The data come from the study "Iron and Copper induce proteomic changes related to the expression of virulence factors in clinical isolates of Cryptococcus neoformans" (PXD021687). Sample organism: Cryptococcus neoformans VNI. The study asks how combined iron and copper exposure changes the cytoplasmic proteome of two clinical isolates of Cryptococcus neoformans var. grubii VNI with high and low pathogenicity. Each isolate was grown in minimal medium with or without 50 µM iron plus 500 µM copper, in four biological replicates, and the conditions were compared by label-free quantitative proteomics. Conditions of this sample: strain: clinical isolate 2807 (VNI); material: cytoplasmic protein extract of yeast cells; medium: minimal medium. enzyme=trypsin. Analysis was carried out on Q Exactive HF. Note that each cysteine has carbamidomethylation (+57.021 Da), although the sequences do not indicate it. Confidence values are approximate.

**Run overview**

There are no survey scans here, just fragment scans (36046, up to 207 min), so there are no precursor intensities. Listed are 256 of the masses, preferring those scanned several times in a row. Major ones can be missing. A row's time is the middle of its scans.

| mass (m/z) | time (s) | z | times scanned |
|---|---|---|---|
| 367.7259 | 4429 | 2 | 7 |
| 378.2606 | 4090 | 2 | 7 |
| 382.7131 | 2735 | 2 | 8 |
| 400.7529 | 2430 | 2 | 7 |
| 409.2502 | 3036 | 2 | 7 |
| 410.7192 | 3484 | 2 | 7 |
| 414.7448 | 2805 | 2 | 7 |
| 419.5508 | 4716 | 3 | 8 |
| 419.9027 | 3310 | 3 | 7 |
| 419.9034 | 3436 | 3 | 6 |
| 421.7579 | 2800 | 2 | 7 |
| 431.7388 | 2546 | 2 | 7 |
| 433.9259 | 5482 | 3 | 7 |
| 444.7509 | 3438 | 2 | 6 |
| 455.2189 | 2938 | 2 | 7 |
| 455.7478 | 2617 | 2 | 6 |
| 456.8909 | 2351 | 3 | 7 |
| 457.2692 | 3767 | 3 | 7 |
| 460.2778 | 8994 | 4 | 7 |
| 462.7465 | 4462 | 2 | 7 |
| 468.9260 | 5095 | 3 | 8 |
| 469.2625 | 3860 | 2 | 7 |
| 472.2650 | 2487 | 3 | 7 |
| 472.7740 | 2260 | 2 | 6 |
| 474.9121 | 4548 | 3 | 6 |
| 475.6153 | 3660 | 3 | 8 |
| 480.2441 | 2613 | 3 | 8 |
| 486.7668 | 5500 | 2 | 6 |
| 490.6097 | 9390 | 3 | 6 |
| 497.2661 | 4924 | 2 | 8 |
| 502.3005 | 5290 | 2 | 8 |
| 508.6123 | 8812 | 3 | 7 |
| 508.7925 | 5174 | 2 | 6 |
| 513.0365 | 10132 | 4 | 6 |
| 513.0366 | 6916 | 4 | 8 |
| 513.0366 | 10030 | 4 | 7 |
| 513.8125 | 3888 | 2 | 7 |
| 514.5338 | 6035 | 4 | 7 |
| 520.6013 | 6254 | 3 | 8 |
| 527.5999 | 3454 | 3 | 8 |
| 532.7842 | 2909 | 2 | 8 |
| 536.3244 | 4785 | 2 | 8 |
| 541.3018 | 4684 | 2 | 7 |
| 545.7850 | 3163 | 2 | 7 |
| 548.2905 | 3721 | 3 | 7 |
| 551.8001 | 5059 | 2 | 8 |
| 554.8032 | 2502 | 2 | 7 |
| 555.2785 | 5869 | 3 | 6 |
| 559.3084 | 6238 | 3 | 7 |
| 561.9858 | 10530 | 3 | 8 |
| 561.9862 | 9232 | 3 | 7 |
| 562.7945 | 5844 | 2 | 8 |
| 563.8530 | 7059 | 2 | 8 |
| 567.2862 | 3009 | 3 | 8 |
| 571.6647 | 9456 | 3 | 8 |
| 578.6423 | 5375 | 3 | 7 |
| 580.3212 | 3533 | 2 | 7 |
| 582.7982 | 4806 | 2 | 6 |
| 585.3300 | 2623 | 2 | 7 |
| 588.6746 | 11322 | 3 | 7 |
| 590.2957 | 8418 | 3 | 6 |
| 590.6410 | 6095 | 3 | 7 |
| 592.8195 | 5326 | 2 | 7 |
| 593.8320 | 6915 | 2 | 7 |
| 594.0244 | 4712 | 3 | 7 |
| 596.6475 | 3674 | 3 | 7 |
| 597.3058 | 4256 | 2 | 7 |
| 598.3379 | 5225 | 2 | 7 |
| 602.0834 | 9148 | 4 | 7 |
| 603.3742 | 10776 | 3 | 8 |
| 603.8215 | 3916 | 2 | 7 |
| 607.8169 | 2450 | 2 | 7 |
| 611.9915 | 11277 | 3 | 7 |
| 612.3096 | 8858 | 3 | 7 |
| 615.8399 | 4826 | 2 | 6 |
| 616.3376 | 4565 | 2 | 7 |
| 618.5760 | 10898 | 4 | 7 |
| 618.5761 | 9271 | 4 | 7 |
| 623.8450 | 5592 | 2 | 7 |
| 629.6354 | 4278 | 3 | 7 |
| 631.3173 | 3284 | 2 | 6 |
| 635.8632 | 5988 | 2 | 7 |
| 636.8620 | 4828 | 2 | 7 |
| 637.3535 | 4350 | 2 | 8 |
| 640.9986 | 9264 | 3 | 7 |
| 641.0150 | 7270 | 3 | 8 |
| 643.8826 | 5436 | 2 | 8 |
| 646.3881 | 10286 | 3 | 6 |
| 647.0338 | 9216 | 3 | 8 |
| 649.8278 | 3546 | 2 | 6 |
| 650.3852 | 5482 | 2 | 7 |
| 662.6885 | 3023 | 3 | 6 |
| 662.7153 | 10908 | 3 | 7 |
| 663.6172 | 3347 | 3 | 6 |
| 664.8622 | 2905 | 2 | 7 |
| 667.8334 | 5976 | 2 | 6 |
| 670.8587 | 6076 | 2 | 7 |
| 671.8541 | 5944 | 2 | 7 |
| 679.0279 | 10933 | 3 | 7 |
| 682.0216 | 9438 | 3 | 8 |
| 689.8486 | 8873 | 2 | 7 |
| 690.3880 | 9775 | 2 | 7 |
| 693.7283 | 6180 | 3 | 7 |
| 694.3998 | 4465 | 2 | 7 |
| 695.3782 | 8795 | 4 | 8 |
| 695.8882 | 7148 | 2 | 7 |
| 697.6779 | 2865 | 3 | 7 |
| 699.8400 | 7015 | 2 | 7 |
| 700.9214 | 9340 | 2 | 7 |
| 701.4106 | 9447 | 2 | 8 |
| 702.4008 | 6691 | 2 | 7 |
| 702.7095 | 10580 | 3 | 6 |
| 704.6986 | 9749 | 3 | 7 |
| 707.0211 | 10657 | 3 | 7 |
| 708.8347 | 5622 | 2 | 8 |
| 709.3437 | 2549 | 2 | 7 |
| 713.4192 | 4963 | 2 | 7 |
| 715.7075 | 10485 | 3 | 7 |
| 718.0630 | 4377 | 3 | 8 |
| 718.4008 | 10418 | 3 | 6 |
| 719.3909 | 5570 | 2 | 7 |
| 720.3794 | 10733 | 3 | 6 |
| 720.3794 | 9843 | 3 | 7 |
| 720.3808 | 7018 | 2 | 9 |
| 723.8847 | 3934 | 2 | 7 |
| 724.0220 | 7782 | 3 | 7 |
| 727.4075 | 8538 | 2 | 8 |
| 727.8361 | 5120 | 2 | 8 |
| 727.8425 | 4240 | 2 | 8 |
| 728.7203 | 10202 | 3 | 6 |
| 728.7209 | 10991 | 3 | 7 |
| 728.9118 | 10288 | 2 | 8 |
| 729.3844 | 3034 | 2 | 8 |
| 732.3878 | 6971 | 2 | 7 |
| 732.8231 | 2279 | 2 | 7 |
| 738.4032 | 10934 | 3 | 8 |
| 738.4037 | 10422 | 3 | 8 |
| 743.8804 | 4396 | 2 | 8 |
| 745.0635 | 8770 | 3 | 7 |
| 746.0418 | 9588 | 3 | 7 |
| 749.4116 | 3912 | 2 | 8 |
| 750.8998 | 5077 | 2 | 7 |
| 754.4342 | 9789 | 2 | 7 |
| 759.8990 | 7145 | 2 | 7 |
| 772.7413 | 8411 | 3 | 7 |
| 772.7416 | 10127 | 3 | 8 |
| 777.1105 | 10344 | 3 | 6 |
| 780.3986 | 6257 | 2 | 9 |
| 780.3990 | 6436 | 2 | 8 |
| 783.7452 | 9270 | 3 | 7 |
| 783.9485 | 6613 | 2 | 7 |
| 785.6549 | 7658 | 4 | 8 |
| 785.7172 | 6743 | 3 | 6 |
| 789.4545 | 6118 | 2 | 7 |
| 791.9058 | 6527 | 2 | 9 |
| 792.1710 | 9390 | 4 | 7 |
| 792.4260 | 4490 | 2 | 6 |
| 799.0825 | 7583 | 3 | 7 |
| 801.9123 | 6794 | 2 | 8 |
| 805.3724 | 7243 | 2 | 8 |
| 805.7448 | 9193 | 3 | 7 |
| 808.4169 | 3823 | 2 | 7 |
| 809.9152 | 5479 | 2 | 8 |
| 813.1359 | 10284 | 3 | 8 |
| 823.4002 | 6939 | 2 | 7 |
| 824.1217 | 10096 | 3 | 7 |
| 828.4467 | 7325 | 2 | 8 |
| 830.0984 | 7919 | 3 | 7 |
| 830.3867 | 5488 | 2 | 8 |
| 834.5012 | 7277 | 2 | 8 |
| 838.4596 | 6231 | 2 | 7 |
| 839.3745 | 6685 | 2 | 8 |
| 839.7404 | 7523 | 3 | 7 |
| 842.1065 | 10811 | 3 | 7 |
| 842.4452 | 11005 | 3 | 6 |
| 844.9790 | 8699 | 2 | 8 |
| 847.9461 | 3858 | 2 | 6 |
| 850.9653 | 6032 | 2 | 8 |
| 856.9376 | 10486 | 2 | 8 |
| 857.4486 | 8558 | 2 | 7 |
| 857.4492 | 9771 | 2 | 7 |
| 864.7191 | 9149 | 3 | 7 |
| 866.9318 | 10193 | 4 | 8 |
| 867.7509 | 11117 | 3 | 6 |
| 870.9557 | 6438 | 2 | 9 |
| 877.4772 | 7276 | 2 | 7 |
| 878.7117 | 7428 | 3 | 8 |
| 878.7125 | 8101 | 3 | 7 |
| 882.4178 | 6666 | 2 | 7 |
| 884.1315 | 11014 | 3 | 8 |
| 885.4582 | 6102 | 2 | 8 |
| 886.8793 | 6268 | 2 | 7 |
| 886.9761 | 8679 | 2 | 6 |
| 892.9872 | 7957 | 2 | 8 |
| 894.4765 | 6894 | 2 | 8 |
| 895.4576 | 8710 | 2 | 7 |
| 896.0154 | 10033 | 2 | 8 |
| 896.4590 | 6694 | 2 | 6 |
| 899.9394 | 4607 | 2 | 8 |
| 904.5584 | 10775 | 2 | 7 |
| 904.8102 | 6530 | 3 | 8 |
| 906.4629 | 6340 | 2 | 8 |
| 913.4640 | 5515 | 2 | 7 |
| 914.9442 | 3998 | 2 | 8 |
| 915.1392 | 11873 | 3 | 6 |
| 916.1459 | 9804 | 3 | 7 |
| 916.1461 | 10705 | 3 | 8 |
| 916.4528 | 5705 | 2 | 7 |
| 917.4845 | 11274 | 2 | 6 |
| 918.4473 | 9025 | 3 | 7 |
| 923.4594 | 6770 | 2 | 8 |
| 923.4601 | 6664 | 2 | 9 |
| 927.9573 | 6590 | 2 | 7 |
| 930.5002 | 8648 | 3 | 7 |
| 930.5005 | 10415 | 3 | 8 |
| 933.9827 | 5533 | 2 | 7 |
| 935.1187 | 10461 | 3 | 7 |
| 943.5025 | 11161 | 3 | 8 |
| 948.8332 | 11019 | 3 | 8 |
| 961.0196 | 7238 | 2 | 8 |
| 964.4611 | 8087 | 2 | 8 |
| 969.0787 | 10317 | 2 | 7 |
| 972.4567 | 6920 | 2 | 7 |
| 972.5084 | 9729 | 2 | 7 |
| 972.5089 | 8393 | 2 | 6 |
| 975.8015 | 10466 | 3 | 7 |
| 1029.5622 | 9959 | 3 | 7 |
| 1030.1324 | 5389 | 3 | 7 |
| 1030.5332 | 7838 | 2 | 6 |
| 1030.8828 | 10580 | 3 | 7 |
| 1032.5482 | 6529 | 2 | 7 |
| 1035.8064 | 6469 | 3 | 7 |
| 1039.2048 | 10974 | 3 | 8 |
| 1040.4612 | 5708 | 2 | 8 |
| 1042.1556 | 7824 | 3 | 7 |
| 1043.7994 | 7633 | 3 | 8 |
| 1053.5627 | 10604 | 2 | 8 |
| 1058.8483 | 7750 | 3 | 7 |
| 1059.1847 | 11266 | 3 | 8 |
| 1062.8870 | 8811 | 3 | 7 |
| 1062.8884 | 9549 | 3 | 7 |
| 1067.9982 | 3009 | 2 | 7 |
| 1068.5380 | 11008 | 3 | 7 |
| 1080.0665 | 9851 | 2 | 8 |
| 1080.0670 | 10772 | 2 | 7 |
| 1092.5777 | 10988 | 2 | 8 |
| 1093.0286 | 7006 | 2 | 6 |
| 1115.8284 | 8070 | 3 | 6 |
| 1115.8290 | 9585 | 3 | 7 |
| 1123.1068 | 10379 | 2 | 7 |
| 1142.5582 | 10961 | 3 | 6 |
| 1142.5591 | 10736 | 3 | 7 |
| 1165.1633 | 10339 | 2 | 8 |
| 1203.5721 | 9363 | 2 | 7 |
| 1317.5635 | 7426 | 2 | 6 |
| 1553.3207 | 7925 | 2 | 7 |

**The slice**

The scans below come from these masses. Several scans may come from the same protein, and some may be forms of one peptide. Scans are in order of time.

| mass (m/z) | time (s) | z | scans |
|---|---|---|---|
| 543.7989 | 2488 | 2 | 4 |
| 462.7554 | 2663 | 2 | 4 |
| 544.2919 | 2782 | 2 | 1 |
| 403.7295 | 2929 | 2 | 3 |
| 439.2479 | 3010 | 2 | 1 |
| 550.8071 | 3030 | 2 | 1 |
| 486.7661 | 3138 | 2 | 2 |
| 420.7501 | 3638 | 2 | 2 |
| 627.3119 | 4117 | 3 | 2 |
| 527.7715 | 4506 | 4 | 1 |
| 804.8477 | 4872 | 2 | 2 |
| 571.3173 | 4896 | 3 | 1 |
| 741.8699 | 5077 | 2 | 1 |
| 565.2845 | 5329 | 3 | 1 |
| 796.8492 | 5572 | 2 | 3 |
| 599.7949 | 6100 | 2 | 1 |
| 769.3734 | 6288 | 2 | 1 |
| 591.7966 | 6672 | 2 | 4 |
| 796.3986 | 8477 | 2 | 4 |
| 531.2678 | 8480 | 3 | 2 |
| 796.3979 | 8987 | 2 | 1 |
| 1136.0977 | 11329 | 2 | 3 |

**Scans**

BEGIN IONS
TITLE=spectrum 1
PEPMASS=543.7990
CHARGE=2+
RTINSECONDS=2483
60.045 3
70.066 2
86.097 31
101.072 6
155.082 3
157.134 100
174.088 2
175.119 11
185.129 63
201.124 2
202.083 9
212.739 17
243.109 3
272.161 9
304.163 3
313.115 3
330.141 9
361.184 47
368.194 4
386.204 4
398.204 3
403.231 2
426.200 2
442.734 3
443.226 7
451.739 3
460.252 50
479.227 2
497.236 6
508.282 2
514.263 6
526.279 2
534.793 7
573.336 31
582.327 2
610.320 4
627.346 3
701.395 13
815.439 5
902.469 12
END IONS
Rank 1: ALSNQIVGER (secure, 99%)
Labelled peaks:
mz,ion
157.13,a2
185.13,b2
460.25,y4
361.18,y3
573.34,y5
86.10,imm L/I
701.40,y6
902.47,y8
175.12,y1
330.14,internal SNQ
202.08,internal SN
272.16,b3
443.23,y4-NH3
534.79,prec-H2O++
497.24,b5-NH3
514.26,b5
101.07,imm Q
815.44,y7
386.20,b4
368.19,b4-H2O
610.32,b6-NH3
60.05,imm S
627.35,b6
304.16,y2
442.73,y8-H2O++
451.74,y8++
243.11,internal NQ
201.12,internal LS
508.28,y9++
174.09,internal SN-CO

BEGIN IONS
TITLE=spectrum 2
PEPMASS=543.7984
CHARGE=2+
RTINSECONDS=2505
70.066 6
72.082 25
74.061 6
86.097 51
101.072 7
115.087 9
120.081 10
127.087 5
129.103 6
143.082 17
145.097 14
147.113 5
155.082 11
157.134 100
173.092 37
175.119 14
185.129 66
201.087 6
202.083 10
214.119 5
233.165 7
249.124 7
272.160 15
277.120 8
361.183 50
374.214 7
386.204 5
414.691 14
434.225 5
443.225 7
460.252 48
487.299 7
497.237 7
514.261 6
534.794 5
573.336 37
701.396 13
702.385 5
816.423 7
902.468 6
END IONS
The same precursor as scan 1 and at about the same time. Recurring here: scan 1's b4, b5, y1, y3, y4, y5, y6 and y8.
Rank 1: ALSNQIVGER (secure, 99%)
Labelled peaks:
mz,ion
157.13,a2
185.13,b2
86.10,imm L/I
361.18,y3
460.25,y4
573.34,y5
72.08,imm V
272.16,b3
175.12,y1
701.40,y6
202.08,internal SN
443.23,y4-NH3
101.07,imm Q
497.24,b5-NH3
902.47,y8
514.26,b5
386.20,b4
534.79,prec-H2O++

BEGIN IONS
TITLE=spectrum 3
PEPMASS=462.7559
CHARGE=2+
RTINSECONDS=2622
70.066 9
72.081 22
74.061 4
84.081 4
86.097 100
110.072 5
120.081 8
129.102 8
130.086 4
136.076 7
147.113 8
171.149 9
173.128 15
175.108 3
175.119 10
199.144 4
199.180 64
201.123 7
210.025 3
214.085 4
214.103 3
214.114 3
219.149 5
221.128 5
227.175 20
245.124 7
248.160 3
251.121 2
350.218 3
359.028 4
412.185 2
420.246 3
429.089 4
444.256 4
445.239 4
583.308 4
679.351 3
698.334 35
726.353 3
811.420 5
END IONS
Rank 1: LLDYTATK (secure, 99%)
Labelled peaks:
mz,ion
86.10,imm L/I
199.18,a2
698.33,y6
227.18,b2
129.10,y1-H2O
147.11,y1
136.08,imm Y
811.42,y7
74.06,imm T
130.09,y1-NH3
84.08,imm K-NH3
583.31,y5
248.16,y2
420.25,y4

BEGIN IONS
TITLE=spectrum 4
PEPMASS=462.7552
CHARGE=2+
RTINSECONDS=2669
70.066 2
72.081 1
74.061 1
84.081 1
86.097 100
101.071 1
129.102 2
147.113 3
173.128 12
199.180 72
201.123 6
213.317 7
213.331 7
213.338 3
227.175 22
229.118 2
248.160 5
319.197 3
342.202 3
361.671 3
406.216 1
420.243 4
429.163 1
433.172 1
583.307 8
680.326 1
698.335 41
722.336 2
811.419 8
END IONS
The same precursor as scan 3. The peaks in common include that scan's b2, y1, y2, y4, y5, y6 and y7.
Rank 1: LLDYTATK (secure, 99%)
Labelled peaks:
mz,ion
86.10,imm L/I
199.18,a2
698.34,y6
227.18,b2
811.42,y7
583.31,y5
201.12,internal LD-CO
248.16,y2
420.24,y4
319.20,y3
342.20,b3
147.11,y1
129.10,y1-H2O
229.12,internal LD
84.08,imm K-NH3
680.33,y6-H2O
74.06,imm T
406.22,y7++

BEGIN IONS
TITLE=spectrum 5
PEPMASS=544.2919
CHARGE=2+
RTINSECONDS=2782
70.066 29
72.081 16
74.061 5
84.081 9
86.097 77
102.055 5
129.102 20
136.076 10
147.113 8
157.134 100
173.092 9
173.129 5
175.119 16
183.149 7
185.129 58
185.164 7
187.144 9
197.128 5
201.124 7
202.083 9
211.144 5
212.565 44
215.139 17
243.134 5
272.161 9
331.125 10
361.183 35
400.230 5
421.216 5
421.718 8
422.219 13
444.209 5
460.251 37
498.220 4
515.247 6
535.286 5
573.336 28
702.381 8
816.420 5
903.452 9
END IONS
Against scan 1, the neutral mass is about 0.99 Da heavier. Recurring here: that scan's b2, b3, y1, y3, y4 and y5. Moved by the same mass: that scan's b5 to 515.25, y6 to 702.38, y7 to 816.42, y8 to 903.45.
Rank 1: ALSNQ[Deamidated]IVGER (probable, 95%)
Labelled peaks:
mz,ion
157.13,a2
86.10,imm L/I
185.13,b2
460.25,y4
361.18,y3
573.34,y5
215.14,internal Q[Deamidated]I-CO
72.08,imm V
175.12,y1
331.13,internal SNQ[Deamidated]
202.08,internal SN
272.16,b3
903.45,y8
702.38,y6
201.12,internal LS
515.25,b5
816.42,y7
243.13,internal Q[Deamidated]I
535.29,prec-H2O++
173.13,internal LS-CO
444.21,internal LSNQ[Deamidated]
102.06,imm E
498.22,b5-NH3

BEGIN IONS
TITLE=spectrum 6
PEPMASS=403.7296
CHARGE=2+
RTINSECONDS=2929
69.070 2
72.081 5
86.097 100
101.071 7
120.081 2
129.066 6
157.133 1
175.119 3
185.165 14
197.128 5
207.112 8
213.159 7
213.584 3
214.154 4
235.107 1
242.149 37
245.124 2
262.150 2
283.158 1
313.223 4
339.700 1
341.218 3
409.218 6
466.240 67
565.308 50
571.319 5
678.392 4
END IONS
Rank 1: GAIVGFSR (secure, 99%)
Labelled peaks:
mz,ion
86.10,imm L/I
466.24,y4
565.31,y5
242.15,b3
185.17,internal IV-CO
207.11,internal FS-CO
213.16,internal IV
101.07,a2
409.22,y3
129.07,b2
72.08,imm V
678.39,y6
313.22,a4
214.15,a3
175.12,y1
341.22,b4
262.15,y2
245.12,y2-NH3
120.08,imm F
339.70,y6++
235.11,internal FS
283.16,y5++

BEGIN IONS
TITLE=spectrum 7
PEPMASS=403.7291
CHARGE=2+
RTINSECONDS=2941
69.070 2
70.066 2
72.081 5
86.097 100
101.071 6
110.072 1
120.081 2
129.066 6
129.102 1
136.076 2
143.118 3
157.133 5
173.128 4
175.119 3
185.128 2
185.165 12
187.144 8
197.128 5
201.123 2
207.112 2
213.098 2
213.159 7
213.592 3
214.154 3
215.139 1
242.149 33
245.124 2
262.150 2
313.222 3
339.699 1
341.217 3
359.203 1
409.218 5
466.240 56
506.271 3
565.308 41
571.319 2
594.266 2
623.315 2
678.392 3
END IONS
Same precursor as scan 6 and at about the same time. Recurring here: that scan's b4, y1, y2, y3, y4, y5, y6 and y6++.
Rank 1: GAIVGFSR (secure, 99%)
Labelled peaks:
mz,ion
86.10,imm L/I
466.24,y4
565.31,y5
242.15,b3
185.17,internal IV-CO
213.16,internal IV
101.07,a2
129.07,b2
72.08,imm V
157.13,internal AI-CO
409.22,y3
678.39,y6
313.22,a4
175.12,y1
214.15,a3
341.22,b4
262.15,y2
185.13,internal AI
245.12,y2-NH3
120.08,imm F
339.70,y6++

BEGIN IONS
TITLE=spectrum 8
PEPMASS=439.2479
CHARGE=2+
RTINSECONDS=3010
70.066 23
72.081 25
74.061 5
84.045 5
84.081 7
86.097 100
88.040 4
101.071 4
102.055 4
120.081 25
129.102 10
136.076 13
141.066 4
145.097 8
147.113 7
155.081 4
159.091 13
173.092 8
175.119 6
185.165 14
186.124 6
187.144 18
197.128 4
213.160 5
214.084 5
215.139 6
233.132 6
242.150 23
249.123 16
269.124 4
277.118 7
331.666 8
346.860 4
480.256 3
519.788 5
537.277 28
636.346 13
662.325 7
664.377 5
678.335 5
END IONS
Against scan 6, the neutral mass is about 71.04 Da heavier. Shared peaks include that scan's b3. Shifted by that mass: that scan's y3 to 480.26 (y4 here), y4 to 537.28 (y5 here), y5 to 636.35 (y6 here).
Rank 1: GAIVGFSRA (uncertain, 60%)
Labelled peaks:
mz,ion
86.10,imm L/I
537.28,y5
72.08,imm V
120.08,imm F
242.15,b3
185.17,internal IV-CO
636.35,y6
213.16,internal IV
101.07,a2
480.26,y4

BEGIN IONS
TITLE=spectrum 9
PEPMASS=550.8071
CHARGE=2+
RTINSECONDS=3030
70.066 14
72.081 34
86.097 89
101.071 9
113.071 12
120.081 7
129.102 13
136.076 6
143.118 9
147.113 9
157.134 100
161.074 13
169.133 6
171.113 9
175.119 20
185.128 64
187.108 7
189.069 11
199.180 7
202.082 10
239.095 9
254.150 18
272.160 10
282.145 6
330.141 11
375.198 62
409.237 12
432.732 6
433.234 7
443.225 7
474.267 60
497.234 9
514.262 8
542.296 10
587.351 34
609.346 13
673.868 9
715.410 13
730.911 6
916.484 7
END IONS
Compared with scan 1, the neutral mass is about 14.02 Da heavier. Recurring here: that scan's b2, b3, b5 and y1. Moved by the same mass: that scan's y3 to 375.20, y4 to 474.27, y5 to 587.35, y6 to 715.41, y8 to 916.48.
Rank 1: ALSNQIVGE[Methyl]R (probable, 90%)
Labelled peaks:
mz,ion
157.13,a2
86.10,imm L/I
185.13,b2
375.20,y3
474.27,y4
587.35,y5
72.08,imm V
175.12,y1
254.15,b3-H2O
715.41,y6
330.14,internal SNQ
272.16,b3
202.08,internal SN
542.30,prec-NH3++
497.23,b5-NH3
101.07,imm Q
514.26,b5
916.48,y8
443.23,internal LSNQ

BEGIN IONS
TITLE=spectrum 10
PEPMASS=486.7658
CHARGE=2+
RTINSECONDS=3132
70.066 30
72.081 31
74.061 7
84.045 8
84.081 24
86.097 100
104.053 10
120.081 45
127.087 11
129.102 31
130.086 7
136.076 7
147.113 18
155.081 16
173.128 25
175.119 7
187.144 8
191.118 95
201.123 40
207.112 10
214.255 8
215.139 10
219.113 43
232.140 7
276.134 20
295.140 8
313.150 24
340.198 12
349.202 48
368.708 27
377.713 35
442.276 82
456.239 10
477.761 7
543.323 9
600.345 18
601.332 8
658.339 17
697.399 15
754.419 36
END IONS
Rank 1: AFGPGTPIGR (secure, 99%)
Labelled peaks:
mz,ion
86.10,imm L/I
191.12,a2
442.28,y4
349.20,y7++
120.08,imm F
219.11,b2
754.42,y8
377.71,y8++
70.07,imm P
368.71,y8-H2O++
313.15,internal GPGT
276.13,b3
600.35,y6
155.08,internal GP
697.40,y7
340.20,y7-H2O++
127.09,internal GP-CO
543.32,y5
232.14,y2
74.06,imm T
477.76,prec-H2O++
175.12,y1

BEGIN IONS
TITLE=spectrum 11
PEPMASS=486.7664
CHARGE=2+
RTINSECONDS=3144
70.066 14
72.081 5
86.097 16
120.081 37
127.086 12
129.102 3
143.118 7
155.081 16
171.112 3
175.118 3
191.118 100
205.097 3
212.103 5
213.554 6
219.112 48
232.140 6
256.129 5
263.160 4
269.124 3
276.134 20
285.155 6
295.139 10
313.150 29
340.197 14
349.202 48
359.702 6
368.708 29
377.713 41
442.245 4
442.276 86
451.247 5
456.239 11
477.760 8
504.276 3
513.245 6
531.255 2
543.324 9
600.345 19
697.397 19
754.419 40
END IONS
The same precursor as scan 10 and at about the same time. Shared peaks include that scan's y2, y4, y5, y6, y7, y7++, y8 and y8++.
Rank 1: AFGPGTPIGR (secure, 99%)
Labelled peaks:
mz,ion
191.12,a2
442.28,y4
219.11,b2
349.20,y7++
377.71,y8++
754.42,y8
120.08,imm F
313.15,internal GPGT
368.71,y8-H2O++
276.13,b3
600.35,y6
697.40,y7
86.10,imm L/I
155.08,internal GP
340.20,y7-H2O++
70.07,imm P
127.09,internal GP-CO
543.32,y5
477.76,prec-H2O++
143.12,internal IG-CO
513.25,b6-H2O
232.14,y2
256.13,internal PGT
451.25,y9++
212.10,internal GPG
442.25,y9-H2O++
263.16,y5-H2O++
171.11,internal IG
175.12,y1
205.10,internal FG
531.26,b6

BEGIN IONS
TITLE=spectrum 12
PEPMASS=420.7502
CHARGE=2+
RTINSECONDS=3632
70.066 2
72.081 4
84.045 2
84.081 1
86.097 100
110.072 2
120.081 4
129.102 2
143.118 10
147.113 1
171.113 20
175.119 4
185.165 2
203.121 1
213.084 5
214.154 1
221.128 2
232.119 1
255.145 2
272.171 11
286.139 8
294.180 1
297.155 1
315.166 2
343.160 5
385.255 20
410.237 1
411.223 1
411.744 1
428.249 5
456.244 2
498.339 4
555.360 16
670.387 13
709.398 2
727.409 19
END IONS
Rank 1: LGDGILPR (secure, 99%)
Labelled peaks:
mz,ion
86.10,imm L/I
171.11,b2
385.26,y3
727.41,y7
555.36,y5
670.39,y6
272.17,y2
143.12,a2
286.14,b3
428.25,a5
343.16,b4
498.34,y4
175.12,y1
70.07,imm P
456.24,b5
255.15,y2-NH3
315.17,a4
709.40,y7-H2O
411.74,prec-H2O++

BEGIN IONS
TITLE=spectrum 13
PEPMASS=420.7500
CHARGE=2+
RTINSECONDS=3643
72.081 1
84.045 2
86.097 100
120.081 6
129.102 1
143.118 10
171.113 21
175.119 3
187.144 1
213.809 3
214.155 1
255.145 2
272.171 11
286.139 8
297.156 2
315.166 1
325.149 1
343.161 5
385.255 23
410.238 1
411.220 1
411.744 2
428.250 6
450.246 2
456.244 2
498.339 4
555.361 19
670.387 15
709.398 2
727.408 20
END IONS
The same precursor as scan 12 and at about the same time. Shared peaks include scan 12's b5, y1, y2, y3, y4, y5, y6 and y7.
Rank 1: LGDGILPR (secure, 99%)
Labelled peaks:
mz,ion
86.10,imm L/I
385.26,y3
171.11,b2
727.41,y7
555.36,y5
670.39,y6
272.17,y2
143.12,a2
286.14,b3
428.25,a5
343.16,b4
498.34,y4
175.12,y1
255.15,y2-NH3
456.24,b5
709.40,y7-H2O
411.74,prec-H2O++
315.17,a4
325.15,b4-H2O

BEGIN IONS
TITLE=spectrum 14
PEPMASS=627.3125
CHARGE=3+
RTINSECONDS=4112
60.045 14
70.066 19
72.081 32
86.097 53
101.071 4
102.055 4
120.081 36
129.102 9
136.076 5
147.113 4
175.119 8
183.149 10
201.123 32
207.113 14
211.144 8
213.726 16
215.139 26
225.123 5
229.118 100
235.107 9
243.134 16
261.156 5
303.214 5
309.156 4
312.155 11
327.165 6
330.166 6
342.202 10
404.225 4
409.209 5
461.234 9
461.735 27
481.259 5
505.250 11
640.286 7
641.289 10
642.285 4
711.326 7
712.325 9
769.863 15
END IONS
Rank 1: VEIPTQWNYSTEEKR (probable, 90%)
Labelled peaks:
mz,ion
229.12,b2
86.10,imm L/I
201.12,a2
72.08,imm V
215.14,internal EI-CO
70.07,imm P
243.13,internal EI
769.86,y12++
60.05,imm S
183.15,internal IP-CO
342.20,b3
211.14,internal IP
175.12,y1
327.17,internal PTQ
136.08,imm Y
303.21,y2
225.12,internal EI-H2O
102.06,imm E
309.16,internal PTQ-H2O
101.07,imm Q

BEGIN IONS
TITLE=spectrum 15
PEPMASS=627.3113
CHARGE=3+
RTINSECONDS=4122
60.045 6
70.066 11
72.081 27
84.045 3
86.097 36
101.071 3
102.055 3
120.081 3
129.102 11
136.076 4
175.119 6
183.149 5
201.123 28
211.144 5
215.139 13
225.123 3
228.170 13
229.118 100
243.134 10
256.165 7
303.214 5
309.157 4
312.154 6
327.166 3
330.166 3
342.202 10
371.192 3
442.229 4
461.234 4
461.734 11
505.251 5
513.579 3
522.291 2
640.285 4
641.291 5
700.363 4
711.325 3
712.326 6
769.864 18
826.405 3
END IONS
The same precursor as scan 14 and at about the same time. The peaks in common include that scan's b2, b3, y1, y2 and y12++.
Rank 1: VEIPTQWNYSTEEKR (probable, 90%)
Labelled peaks:
mz,ion
229.12,b2
86.10,imm L/I
201.12,a2
72.08,imm V
769.86,y12++
215.14,internal EI-CO
70.07,imm P
342.20,b3
243.13,internal EI
712.33,y11-H2O++
175.12,y1
60.05,imm S
183.15,internal IP-CO
303.21,y2
211.14,internal IP
136.08,imm Y
309.16,internal PTQ-H2O
327.17,internal PTQ
225.12,internal EI-H2O
101.07,imm Q
102.06,imm E
826.41,y13++
84.05,imm E-H2O
513.58,y12+++
522.29,b5-H2O

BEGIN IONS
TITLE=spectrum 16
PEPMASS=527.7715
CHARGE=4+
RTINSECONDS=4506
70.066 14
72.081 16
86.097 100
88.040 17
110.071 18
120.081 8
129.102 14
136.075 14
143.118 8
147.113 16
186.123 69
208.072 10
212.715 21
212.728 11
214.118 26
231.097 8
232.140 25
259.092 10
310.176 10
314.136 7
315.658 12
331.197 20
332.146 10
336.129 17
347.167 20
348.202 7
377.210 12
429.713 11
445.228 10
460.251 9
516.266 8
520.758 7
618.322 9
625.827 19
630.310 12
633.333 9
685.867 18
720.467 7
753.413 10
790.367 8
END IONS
Rank 1: GHHIANLDPLHISGADLDGR (secure, 99%)
Labelled peaks:
mz,ion
86.10,imm L/I
232.14,y2
347.17,y3
625.83,y12++
110.07,imm H
88.04,imm D
70.07,imm P
315.66,b6++
630.31,b6
429.71,b8++
332.15,b3
445.23,b4
460.25,y4
516.27,b5
790.37,y8
520.76,y10++
348.20,internal PLH
314.14,b3-H2O

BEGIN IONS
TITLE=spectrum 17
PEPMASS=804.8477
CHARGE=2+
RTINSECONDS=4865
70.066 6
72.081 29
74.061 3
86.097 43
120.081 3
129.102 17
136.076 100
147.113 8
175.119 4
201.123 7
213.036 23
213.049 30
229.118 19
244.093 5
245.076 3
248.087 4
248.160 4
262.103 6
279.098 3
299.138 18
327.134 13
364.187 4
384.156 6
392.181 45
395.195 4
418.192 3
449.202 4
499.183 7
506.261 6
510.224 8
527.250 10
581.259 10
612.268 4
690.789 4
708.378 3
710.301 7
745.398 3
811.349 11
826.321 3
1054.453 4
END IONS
Rank 1: LDYYGWTEADM[Oxidation]TK (secure, 99%)
Labelled peaks:
mz,ion
136.08,imm Y
392.18,b3
86.10,imm L/I
229.12,b2
299.14,internal YY-CO
129.10,y1-H2O
327.13,internal YY
811.35,y7
581.26,y5
510.22,y4
147.11,y1
710.30,y6
499.18,internal DYYG
201.12,a2
384.16,internal YYG
690.79,y11++
395.20,y3
612.27,b5
364.19,a3
1054.45,y9
248.16,y2
279.10,internal DY
74.06,imm T

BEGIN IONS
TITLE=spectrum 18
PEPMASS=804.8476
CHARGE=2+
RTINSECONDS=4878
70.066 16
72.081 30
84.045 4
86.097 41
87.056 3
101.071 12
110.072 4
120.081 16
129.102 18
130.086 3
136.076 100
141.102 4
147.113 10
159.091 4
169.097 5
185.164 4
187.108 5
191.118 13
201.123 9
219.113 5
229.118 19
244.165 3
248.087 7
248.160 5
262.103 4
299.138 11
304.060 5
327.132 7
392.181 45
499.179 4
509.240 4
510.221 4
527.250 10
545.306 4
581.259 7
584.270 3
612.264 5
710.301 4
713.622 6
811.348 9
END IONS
The same precursor as scan 17 and at about the same time. Shared peaks include scan 17's b3, b5, y1, y2, y4, y5, y6 and y7.
Rank 1: LDYYGWTEADM[Oxidation]TK (secure, 99%)
Labelled peaks:
mz,ion
136.08,imm Y
392.18,b3
86.10,imm L/I
229.12,b2
129.10,y1-H2O
299.14,internal YY-CO
147.11,y1
811.35,y7
201.12,a2
327.13,internal YY
581.26,y5
612.26,b5
248.16,y2
499.18,internal DYYG
159.09,imm W
510.22,y4
84.05,imm E-H2O
710.30,y6
130.09,y1-NH3
584.27,a5

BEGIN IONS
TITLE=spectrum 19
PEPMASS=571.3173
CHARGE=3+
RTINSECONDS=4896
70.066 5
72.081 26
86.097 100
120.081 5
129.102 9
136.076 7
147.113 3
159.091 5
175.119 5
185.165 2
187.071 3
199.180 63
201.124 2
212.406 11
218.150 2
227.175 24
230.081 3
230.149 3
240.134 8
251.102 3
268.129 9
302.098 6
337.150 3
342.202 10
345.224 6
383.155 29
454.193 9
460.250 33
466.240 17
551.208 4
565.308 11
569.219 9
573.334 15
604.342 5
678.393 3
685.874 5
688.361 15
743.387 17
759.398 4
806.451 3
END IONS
Relative to scan 6, the neutral mass is about 905.49 Da heavier. Recurring here: scan 6's y1, y4, y5 and y6.
Rank 1: LLDYTATKGAIVGFSR (secure, 99%)
Labelled peaks:
mz,ion
86.10,imm L/I
199.18,a2
72.08,imm V
227.18,b2
466.24,y4
743.39,y14++
565.31,y5
342.20,b3
136.08,imm Y
175.12,y1
604.34,y12++
120.08,imm F
685.87,y13++
806.45,y8
678.39,y6
230.15,internal TK

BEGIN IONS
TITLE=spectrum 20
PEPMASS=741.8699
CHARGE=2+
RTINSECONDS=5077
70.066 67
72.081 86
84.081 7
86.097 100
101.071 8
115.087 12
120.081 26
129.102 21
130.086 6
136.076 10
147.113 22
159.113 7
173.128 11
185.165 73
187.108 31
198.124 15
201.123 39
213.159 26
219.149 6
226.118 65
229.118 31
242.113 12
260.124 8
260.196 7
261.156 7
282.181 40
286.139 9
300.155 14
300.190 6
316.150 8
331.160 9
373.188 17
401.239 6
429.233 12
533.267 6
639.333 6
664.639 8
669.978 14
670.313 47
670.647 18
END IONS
Rank 1: LSVEGSGDVTDYLK (probable, 90%)
Labelled peaks:
mz,ion
86.10,imm L/I
72.08,imm V
282.18,b3-H2O
201.12,b2
147.11,y1
129.10,y1-H2O
429.23,b4
173.13,a2
136.08,imm Y
286.14,internal VEG
316.15,internal SVE
260.20,y2
84.08,imm K-NH3
639.33,y5
401.24,a4
300.19,b3
130.09,y1-NH3

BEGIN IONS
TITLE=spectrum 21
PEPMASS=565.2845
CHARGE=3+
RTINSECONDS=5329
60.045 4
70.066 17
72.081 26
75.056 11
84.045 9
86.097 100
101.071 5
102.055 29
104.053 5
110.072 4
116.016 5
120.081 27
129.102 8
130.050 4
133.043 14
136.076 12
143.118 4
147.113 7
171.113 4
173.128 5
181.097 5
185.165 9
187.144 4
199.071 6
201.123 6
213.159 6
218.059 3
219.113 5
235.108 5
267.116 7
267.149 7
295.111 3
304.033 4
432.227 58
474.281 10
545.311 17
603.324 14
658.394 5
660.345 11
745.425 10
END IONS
Rank 1: RFGLEGCESLIPGMK (secure, 99%)
Labelled peaks:
mz,ion
86.10,imm L/I
432.23,y4
102.06,imm E
120.08,imm F
70.07,imm P
545.31,y5
133.04,imm C(cam)
603.32,b5
660.35,b6
474.28,b4
745.43,y7
84.05,imm E-H2O
129.10,y1-H2O
147.11,y1
201.12,internal SL
173.13,internal SL-CO
658.39,y6
104.05,imm M
60.05,imm S
143.12,internal GL-CO
171.11,internal GL
218.06,internal GC

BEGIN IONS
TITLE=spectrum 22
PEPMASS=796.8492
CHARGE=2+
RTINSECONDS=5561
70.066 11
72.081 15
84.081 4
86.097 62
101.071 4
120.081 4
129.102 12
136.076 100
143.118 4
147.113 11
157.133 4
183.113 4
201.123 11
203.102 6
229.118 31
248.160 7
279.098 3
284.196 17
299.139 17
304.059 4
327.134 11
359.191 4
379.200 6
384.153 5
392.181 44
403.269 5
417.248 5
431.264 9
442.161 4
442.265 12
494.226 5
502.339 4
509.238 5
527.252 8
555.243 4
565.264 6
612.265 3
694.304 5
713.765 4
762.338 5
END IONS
Relative to scan 18, the neutral mass is about 16.00 Da lighter. The peaks in common include that scan's b2, b3, b5, y1 and y2. Moved by the same mass: that scan's y4 to 494.23, y5 to 565.26, y6 to 694.30.
Rank 1: LDYYGWTEADMTK (secure, 99%)
Labelled peaks:
mz,ion
136.08,imm Y
86.10,imm L/I
392.18,b3
229.12,b2
299.14,internal YY-CO
129.10,y1-H2O
327.13,internal YY
201.12,a2
147.11,y1
527.25,a4
248.16,y2
379.20,y3
565.26,y5
494.23,y4
694.30,y6
384.15,internal YYG
84.08,imm K-NH3
555.24,b4
442.16,internal DYY
279.10,internal DY
612.27,b5

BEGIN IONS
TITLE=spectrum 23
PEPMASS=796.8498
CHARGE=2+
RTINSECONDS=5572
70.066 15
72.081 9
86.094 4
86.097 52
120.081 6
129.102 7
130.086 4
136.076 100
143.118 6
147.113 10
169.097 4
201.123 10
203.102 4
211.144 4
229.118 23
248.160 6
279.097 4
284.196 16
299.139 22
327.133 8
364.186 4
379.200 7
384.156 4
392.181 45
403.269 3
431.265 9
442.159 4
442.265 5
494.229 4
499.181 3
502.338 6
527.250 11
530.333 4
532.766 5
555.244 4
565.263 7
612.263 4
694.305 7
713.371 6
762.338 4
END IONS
Same precursor as scan 22 and at about the same time. The peaks in common include that scan's b4, b5, y1, y2, y3, y4, y5 and y6.
Rank 1: LDYYGWTEADMTK (secure, 99%)
Labelled peaks:
mz,ion
136.08,imm Y
86.10,imm L/I
392.18,b3
229.12,b2
299.14,internal YY-CO
527.25,a4
201.12,a2
147.11,y1
327.13,internal YY
565.26,y5
694.31,y6
129.10,y1-H2O
379.20,y3
248.16,y2
494.23,y4
130.09,y1-NH3
555.24,b4
364.19,a3
384.16,internal YYG
612.26,b5
442.16,internal DYY
279.10,internal DY
499.18,internal DYYG

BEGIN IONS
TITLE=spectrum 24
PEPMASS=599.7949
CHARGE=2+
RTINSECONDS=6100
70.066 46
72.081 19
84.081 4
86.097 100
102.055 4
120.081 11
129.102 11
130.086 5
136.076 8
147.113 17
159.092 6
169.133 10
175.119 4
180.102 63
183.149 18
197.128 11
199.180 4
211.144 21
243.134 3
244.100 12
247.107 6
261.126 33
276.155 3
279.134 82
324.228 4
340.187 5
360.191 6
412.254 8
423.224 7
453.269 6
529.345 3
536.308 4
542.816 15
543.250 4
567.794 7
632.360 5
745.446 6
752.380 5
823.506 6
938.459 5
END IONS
Rank 1: LM[Oxidation]WSELFEK (secure, 99%)
Labelled peaks:
mz,ion
86.10,imm L/I
261.13,b2
147.11,y1
197.13,b2-CH4SO
129.10,y1-H2O
120.08,imm F
423.22,y3
567.79,prec-CH4SO++
159.09,imm W
752.38,y6
130.09,y1-NH3
938.46,y7
84.08,imm K-NH3
543.25,y8++
536.31,y4
102.06,imm E
276.16,y2
Probable co-eluting peptide: LPLELASDLVK [z=2] - b2 211.14, b3 324.23, b4 453.27, y6 632.36, y7 745.45

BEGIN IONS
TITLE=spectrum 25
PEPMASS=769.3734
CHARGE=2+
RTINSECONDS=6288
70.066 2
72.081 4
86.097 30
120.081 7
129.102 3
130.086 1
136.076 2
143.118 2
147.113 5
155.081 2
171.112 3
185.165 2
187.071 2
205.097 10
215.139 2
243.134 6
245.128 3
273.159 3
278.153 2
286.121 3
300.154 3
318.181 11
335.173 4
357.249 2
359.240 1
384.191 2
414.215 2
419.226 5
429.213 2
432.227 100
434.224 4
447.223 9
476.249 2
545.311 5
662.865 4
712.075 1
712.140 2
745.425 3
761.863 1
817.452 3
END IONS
Compared with scan 21, the neutral mass is about 156.10 Da lighter. Shared peaks include that scan's y1, y4, y5 and y7. Shifted by that mass: scan 21's b4 to 318.18 (b3 here), b5 to 447.22 (b4 here).
Rank 1: FGLEGCESLIPGMK (secure, 99%)
Labelled peaks:
mz,ion
432.23,y4
86.10,imm L/I
318.18,b3
205.10,b2
447.22,b4
120.08,imm F
243.13,internal LE
545.31,y5
147.11,y1
419.23,a4
335.17,y3
745.43,y7
300.15,internal GLE
171.11,internal GL
129.10,y1-H2O
286.12,internal PGM
414.22,y4-H2O
70.07,imm P
155.08,internal PG
278.15,y2
187.07,internal EG
215.14,internal LE-CO
143.12,internal GL-CO
429.21,b4-H2O
130.09,y1-NH3

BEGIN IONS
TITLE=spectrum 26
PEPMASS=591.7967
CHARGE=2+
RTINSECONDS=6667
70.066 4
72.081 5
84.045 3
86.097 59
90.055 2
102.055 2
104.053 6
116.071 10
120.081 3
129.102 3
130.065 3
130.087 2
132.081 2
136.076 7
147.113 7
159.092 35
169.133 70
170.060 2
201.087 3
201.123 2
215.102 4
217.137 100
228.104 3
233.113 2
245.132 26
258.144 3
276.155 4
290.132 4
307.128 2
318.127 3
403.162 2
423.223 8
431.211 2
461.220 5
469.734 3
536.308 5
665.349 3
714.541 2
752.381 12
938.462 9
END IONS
Relative to scan 24, the neutral mass is about 16.00 Da lighter. Recurring here: that scan's y1, y2, y3, y4, y6 and y7. Shifted by that mass: scan 24's b2 to 245.13.
Rank 1: LMWSELFEK (secure, 99%)
Labelled peaks:
mz,ion
217.14,a2
86.10,imm L/I
159.09,imm W
245.13,b2
752.38,y6
938.46,y7
423.22,y3
147.11,y1
104.05,imm M
536.31,y4
461.22,y7-NH3++
276.16,y2
290.13,internal MW-CO
258.14,y2-H2O
318.13,internal MW
665.35,y5
129.10,y1-H2O
84.05,imm E-H2O
469.73,y7++
120.08,imm F
102.06,imm E
431.21,b3
130.09,y1-NH3
403.16,internal WSE

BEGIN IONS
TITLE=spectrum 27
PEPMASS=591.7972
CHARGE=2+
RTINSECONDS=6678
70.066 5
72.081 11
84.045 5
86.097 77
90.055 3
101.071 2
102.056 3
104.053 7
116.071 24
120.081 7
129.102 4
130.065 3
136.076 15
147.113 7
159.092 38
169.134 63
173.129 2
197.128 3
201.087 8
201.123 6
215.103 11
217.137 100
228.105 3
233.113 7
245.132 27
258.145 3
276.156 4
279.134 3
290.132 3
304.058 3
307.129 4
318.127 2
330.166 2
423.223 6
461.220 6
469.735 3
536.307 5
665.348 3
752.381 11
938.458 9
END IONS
Same precursor as scan 26 and at about the same time. Recurring here: that scan's y1, y2, y3, y4, y5, y6, y7 and y7++.
Rank 1: LMWSELFEK (secure, 99%)
Labelled peaks:
mz,ion
217.14,a2
86.10,imm L/I
159.09,imm W
245.13,b2
752.38,y6
938.46,y7
104.05,imm M
120.08,imm F
147.11,y1
423.22,y3
461.22,y7-NH3++
536.31,y4
84.05,imm E-H2O
129.10,y1-H2O
276.16,y2
665.35,y5
258.15,y2-H2O
102.06,imm E
469.74,y7++
290.13,internal MW-CO
330.17,internal SEL
318.13,internal MW

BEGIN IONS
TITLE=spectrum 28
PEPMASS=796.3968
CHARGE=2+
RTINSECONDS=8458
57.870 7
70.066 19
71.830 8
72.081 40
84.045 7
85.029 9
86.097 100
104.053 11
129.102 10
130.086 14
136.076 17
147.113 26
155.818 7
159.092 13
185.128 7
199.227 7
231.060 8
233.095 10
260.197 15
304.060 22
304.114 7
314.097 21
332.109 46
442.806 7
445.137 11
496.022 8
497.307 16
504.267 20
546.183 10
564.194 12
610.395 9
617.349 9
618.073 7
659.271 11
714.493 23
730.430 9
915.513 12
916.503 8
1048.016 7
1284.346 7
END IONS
Rank 1: DDTMTLGQIIDELK (secure, 99%)
Labelled peaks:
mz,ion
86.10,imm L/I
332.11,b3
147.11,y1
314.10,b3-H2O
504.27,y4
260.20,y2
130.09,y1-NH3
915.51,y8
564.19,b5
445.14,b4-H2O
104.05,imm M
659.27,b6-H2O
129.10,y1-H2O
546.18,b5-H2O
233.10,internal TM
617.35,y5
730.43,y6
231.06,b2
304.11,a3
84.05,imm E-H2O

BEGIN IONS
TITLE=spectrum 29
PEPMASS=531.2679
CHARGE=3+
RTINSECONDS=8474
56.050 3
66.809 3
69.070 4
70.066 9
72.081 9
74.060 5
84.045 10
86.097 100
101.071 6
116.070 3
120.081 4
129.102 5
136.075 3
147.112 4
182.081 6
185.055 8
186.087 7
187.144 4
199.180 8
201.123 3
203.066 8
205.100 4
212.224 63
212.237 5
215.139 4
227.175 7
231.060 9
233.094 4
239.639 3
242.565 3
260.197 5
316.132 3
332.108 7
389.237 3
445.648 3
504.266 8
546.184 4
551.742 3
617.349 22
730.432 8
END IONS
The same neutral mass as scan 28, at another charge and at about the same time. Recurring here: scan 28's b2, b3, y1, y2, y4, y5 and y6.
Rank 1: DDTMTLGQIIDELK (secure, 99%)
Labelled peaks:
mz,ion
86.10,imm L/I
617.35,y5
84.05,imm E-H2O
231.06,b2
504.27,y4
199.18,internal II-CO
730.43,y6
203.07,a2
227.18,internal II
332.11,b3
186.09,internal GQ
101.07,imm Q
129.10,y1-H2O
260.20,y2
74.06,y1++
147.11,y1
546.18,b5-H2O
215.14,internal TL
205.10,internal TM-CO
233.09,internal TM
187.14,internal TL-CO
389.24,y3

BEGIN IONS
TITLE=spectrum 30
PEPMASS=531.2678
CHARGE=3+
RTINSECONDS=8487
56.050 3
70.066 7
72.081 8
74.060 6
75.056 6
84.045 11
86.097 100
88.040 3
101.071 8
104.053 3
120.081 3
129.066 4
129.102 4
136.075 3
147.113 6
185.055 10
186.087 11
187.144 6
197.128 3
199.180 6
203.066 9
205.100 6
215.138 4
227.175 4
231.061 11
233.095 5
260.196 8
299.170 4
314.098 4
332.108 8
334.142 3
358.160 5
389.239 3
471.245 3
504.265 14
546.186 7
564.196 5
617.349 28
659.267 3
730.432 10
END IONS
Same precursor as scan 29 and at about the same time. Shared peaks include that scan's b3, y1, y1++, y2, y3, y4, y5 and y6.
Rank 1: DDTMTLGQIIDELK (secure, 99%)
Labelled peaks:
mz,ion
86.10,imm L/I
617.35,y5
504.27,y4
231.06,b2
84.05,imm E-H2O
186.09,internal GQ
730.43,y6
203.07,a2
101.07,imm Q
260.20,y2
332.11,b3
546.19,b5-H2O
187.14,internal TL-CO
205.10,internal TM-CO
199.18,internal II-CO
147.11,y1
74.06,y1++
233.10,internal TM
564.20,b5
358.16,internal IDE
227.18,internal II
129.10,y1-H2O
215.14,internal TL
299.17,internal LGQ
314.10,b3-H2O
88.04,a1
104.05,imm M
389.24,y3
197.13,internal TL-H2O
659.27,b6-H2O
471.25,internal IIDE
334.14,internal TMT

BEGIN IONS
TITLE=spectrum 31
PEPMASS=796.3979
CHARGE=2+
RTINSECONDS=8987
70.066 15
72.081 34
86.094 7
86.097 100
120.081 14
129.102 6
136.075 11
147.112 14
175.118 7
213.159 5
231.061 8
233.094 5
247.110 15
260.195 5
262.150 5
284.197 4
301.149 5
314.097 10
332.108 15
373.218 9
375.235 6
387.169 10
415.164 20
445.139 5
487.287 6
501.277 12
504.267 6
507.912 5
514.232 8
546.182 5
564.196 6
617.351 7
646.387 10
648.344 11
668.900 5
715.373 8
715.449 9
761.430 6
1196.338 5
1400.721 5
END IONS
Same neutral mass as scan 30, at another charge, but 8 min later. The peaks in common include that scan's b2, b3, b5, y1, y2, y4 and y5.
Rank 1: DDTMTLGQIIDELK (secure, 99%)
Labelled peaks:
mz,ion
86.10,imm L/I
332.11,b3
147.11,y1
314.10,b3-H2O
231.06,b2
617.35,y5
504.27,y4
129.10,y1-H2O
564.20,b5
445.14,b4-H2O
260.20,y2
546.18,b5-H2O
233.09,internal TM

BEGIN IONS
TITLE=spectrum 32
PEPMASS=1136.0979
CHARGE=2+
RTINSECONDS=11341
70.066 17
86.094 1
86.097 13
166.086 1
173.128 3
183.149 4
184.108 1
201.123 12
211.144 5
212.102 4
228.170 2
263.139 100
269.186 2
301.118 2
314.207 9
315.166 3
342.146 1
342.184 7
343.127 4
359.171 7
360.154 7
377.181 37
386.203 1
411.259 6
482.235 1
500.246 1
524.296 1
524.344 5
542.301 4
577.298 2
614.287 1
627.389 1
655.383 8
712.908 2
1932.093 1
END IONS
Rank 1: SLIPIMPWGSSIINNASINPF (probable, 90%)
Labelled peaks:
mz,ion
263.14,y2
377.18,y3
70.07,imm P
86.10,imm L/I
201.12,b2
314.21,b3
655.38,b6
342.18,internal PIM
360.15,y3-NH3
359.17,y3-H2O
411.26,b4
211.14,internal IP
524.34,b5
212.10,internal NP
183.15,internal IP-CO
173.13,a2
315.17,internal SIN
577.30,y5
627.39,a6
166.09,y1
184.11,internal NP-CO
386.20,internal NASI

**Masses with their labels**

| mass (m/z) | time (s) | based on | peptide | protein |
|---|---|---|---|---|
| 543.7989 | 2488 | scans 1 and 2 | ALSNQIVGER | Glucose and ribitol dehydrogenase (J9VLN0) |
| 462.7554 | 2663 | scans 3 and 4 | LLDYTATK | Glucose and ribitol dehydrogenase (J9VLN0) |
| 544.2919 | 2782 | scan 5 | ALSNQ[Deamidated]IVGER | Glucose and ribitol dehydrogenase (J9VLN0) |
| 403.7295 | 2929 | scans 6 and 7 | GAIVGFSR | Glucose and ribitol dehydrogenase (J9VLN0) |
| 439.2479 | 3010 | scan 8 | GAIVGFSRA (uncertain) | Glucose and ribitol dehydrogenase (J9VLN0), if the peptide is right |
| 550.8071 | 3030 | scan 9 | ALSNQIVGE[Methyl]R | Glucose and ribitol dehydrogenase (J9VLN0) |
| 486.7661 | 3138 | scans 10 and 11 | AFGPGTPIGR | Glucose and ribitol dehydrogenase (J9VLN0) |
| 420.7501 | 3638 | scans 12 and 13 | LGDGILPR | 2-oxoglutarate dehydrogenase, mitochondrial (J9VKN8) |
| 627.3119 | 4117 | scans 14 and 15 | VEIPTQWNYSTEEKR | 2-oxoglutarate dehydrogenase, mitochondrial (J9VKN8) |
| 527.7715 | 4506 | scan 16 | GHHIANLDPLHISGADLDGR | 2-oxoglutarate dehydrogenase, mitochondrial (J9VKN8) |
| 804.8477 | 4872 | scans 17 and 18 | LDYYGWTEADM[Oxidation]TK | 2-oxoglutarate dehydrogenase, mitochondrial (J9VKN8) |
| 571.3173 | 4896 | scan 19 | LLDYTATKGAIVGFSR | Glucose and ribitol dehydrogenase (J9VLN0) |
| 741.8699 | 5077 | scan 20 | LSVEGSGDVTDYLK | 2-oxoglutarate dehydrogenase, mitochondrial (J9VKN8) |
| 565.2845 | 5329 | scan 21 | RFGLEGCESLIPGMK | 2-oxoglutarate dehydrogenase, mitochondrial (J9VKN8) |
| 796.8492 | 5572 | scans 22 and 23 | LDYYGWTEADMTK | 2-oxoglutarate dehydrogenase, mitochondrial (J9VKN8) |
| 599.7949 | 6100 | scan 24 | LM[Oxidation]WSELFEK | 2-oxoglutarate dehydrogenase, mitochondrial (J9VKN8) |
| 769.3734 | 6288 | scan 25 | FGLEGCESLIPGMK | 2-oxoglutarate dehydrogenase, mitochondrial (J9VKN8) |
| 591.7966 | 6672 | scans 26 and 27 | LMWSELFEK | 2-oxoglutarate dehydrogenase, mitochondrial (J9VKN8) |
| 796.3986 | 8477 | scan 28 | DDTMTLGQIIDELK | 2-oxoglutarate dehydrogenase, mitochondrial (J9VKN8) |
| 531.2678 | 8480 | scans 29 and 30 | DDTMTLGQIIDELK | 2-oxoglutarate dehydrogenase, mitochondrial (J9VKN8) |
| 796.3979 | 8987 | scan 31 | DDTMTLGQIIDELK | 2-oxoglutarate dehydrogenase, mitochondrial (J9VKN8) |
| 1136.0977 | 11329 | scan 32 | SLIPIMPWGSSIINNASINPF | Glucose and ribitol dehydrogenase (J9VLN0) |

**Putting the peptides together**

- Scans 1, 2, 3, 4, 5, 6, 7, 9, 10, 11, 19 and 32: 6 peptides of Glucose and ribitol dehydrogenase (CNAG_00984, J9VLN0). These scans cover residues 182-202, 208-233 and 261-270 of its 305 residues. Scan 8 may belong here too.
- Scans 12, 13, 14, 15, 16, 17, 18, 20, 21, 22, 23, 24, 25, 26, 27, 28, 29, 30 and 31: 9 peptides of 2-oxoglutarate dehydrogenase, mitochondrial (CNAG_03674, J9VKN8). These scans cover residues 116-129, 141-160, 167-179, 183-190, 197-210, 237-251, 257-265 and 276-290 of its 1020 residues.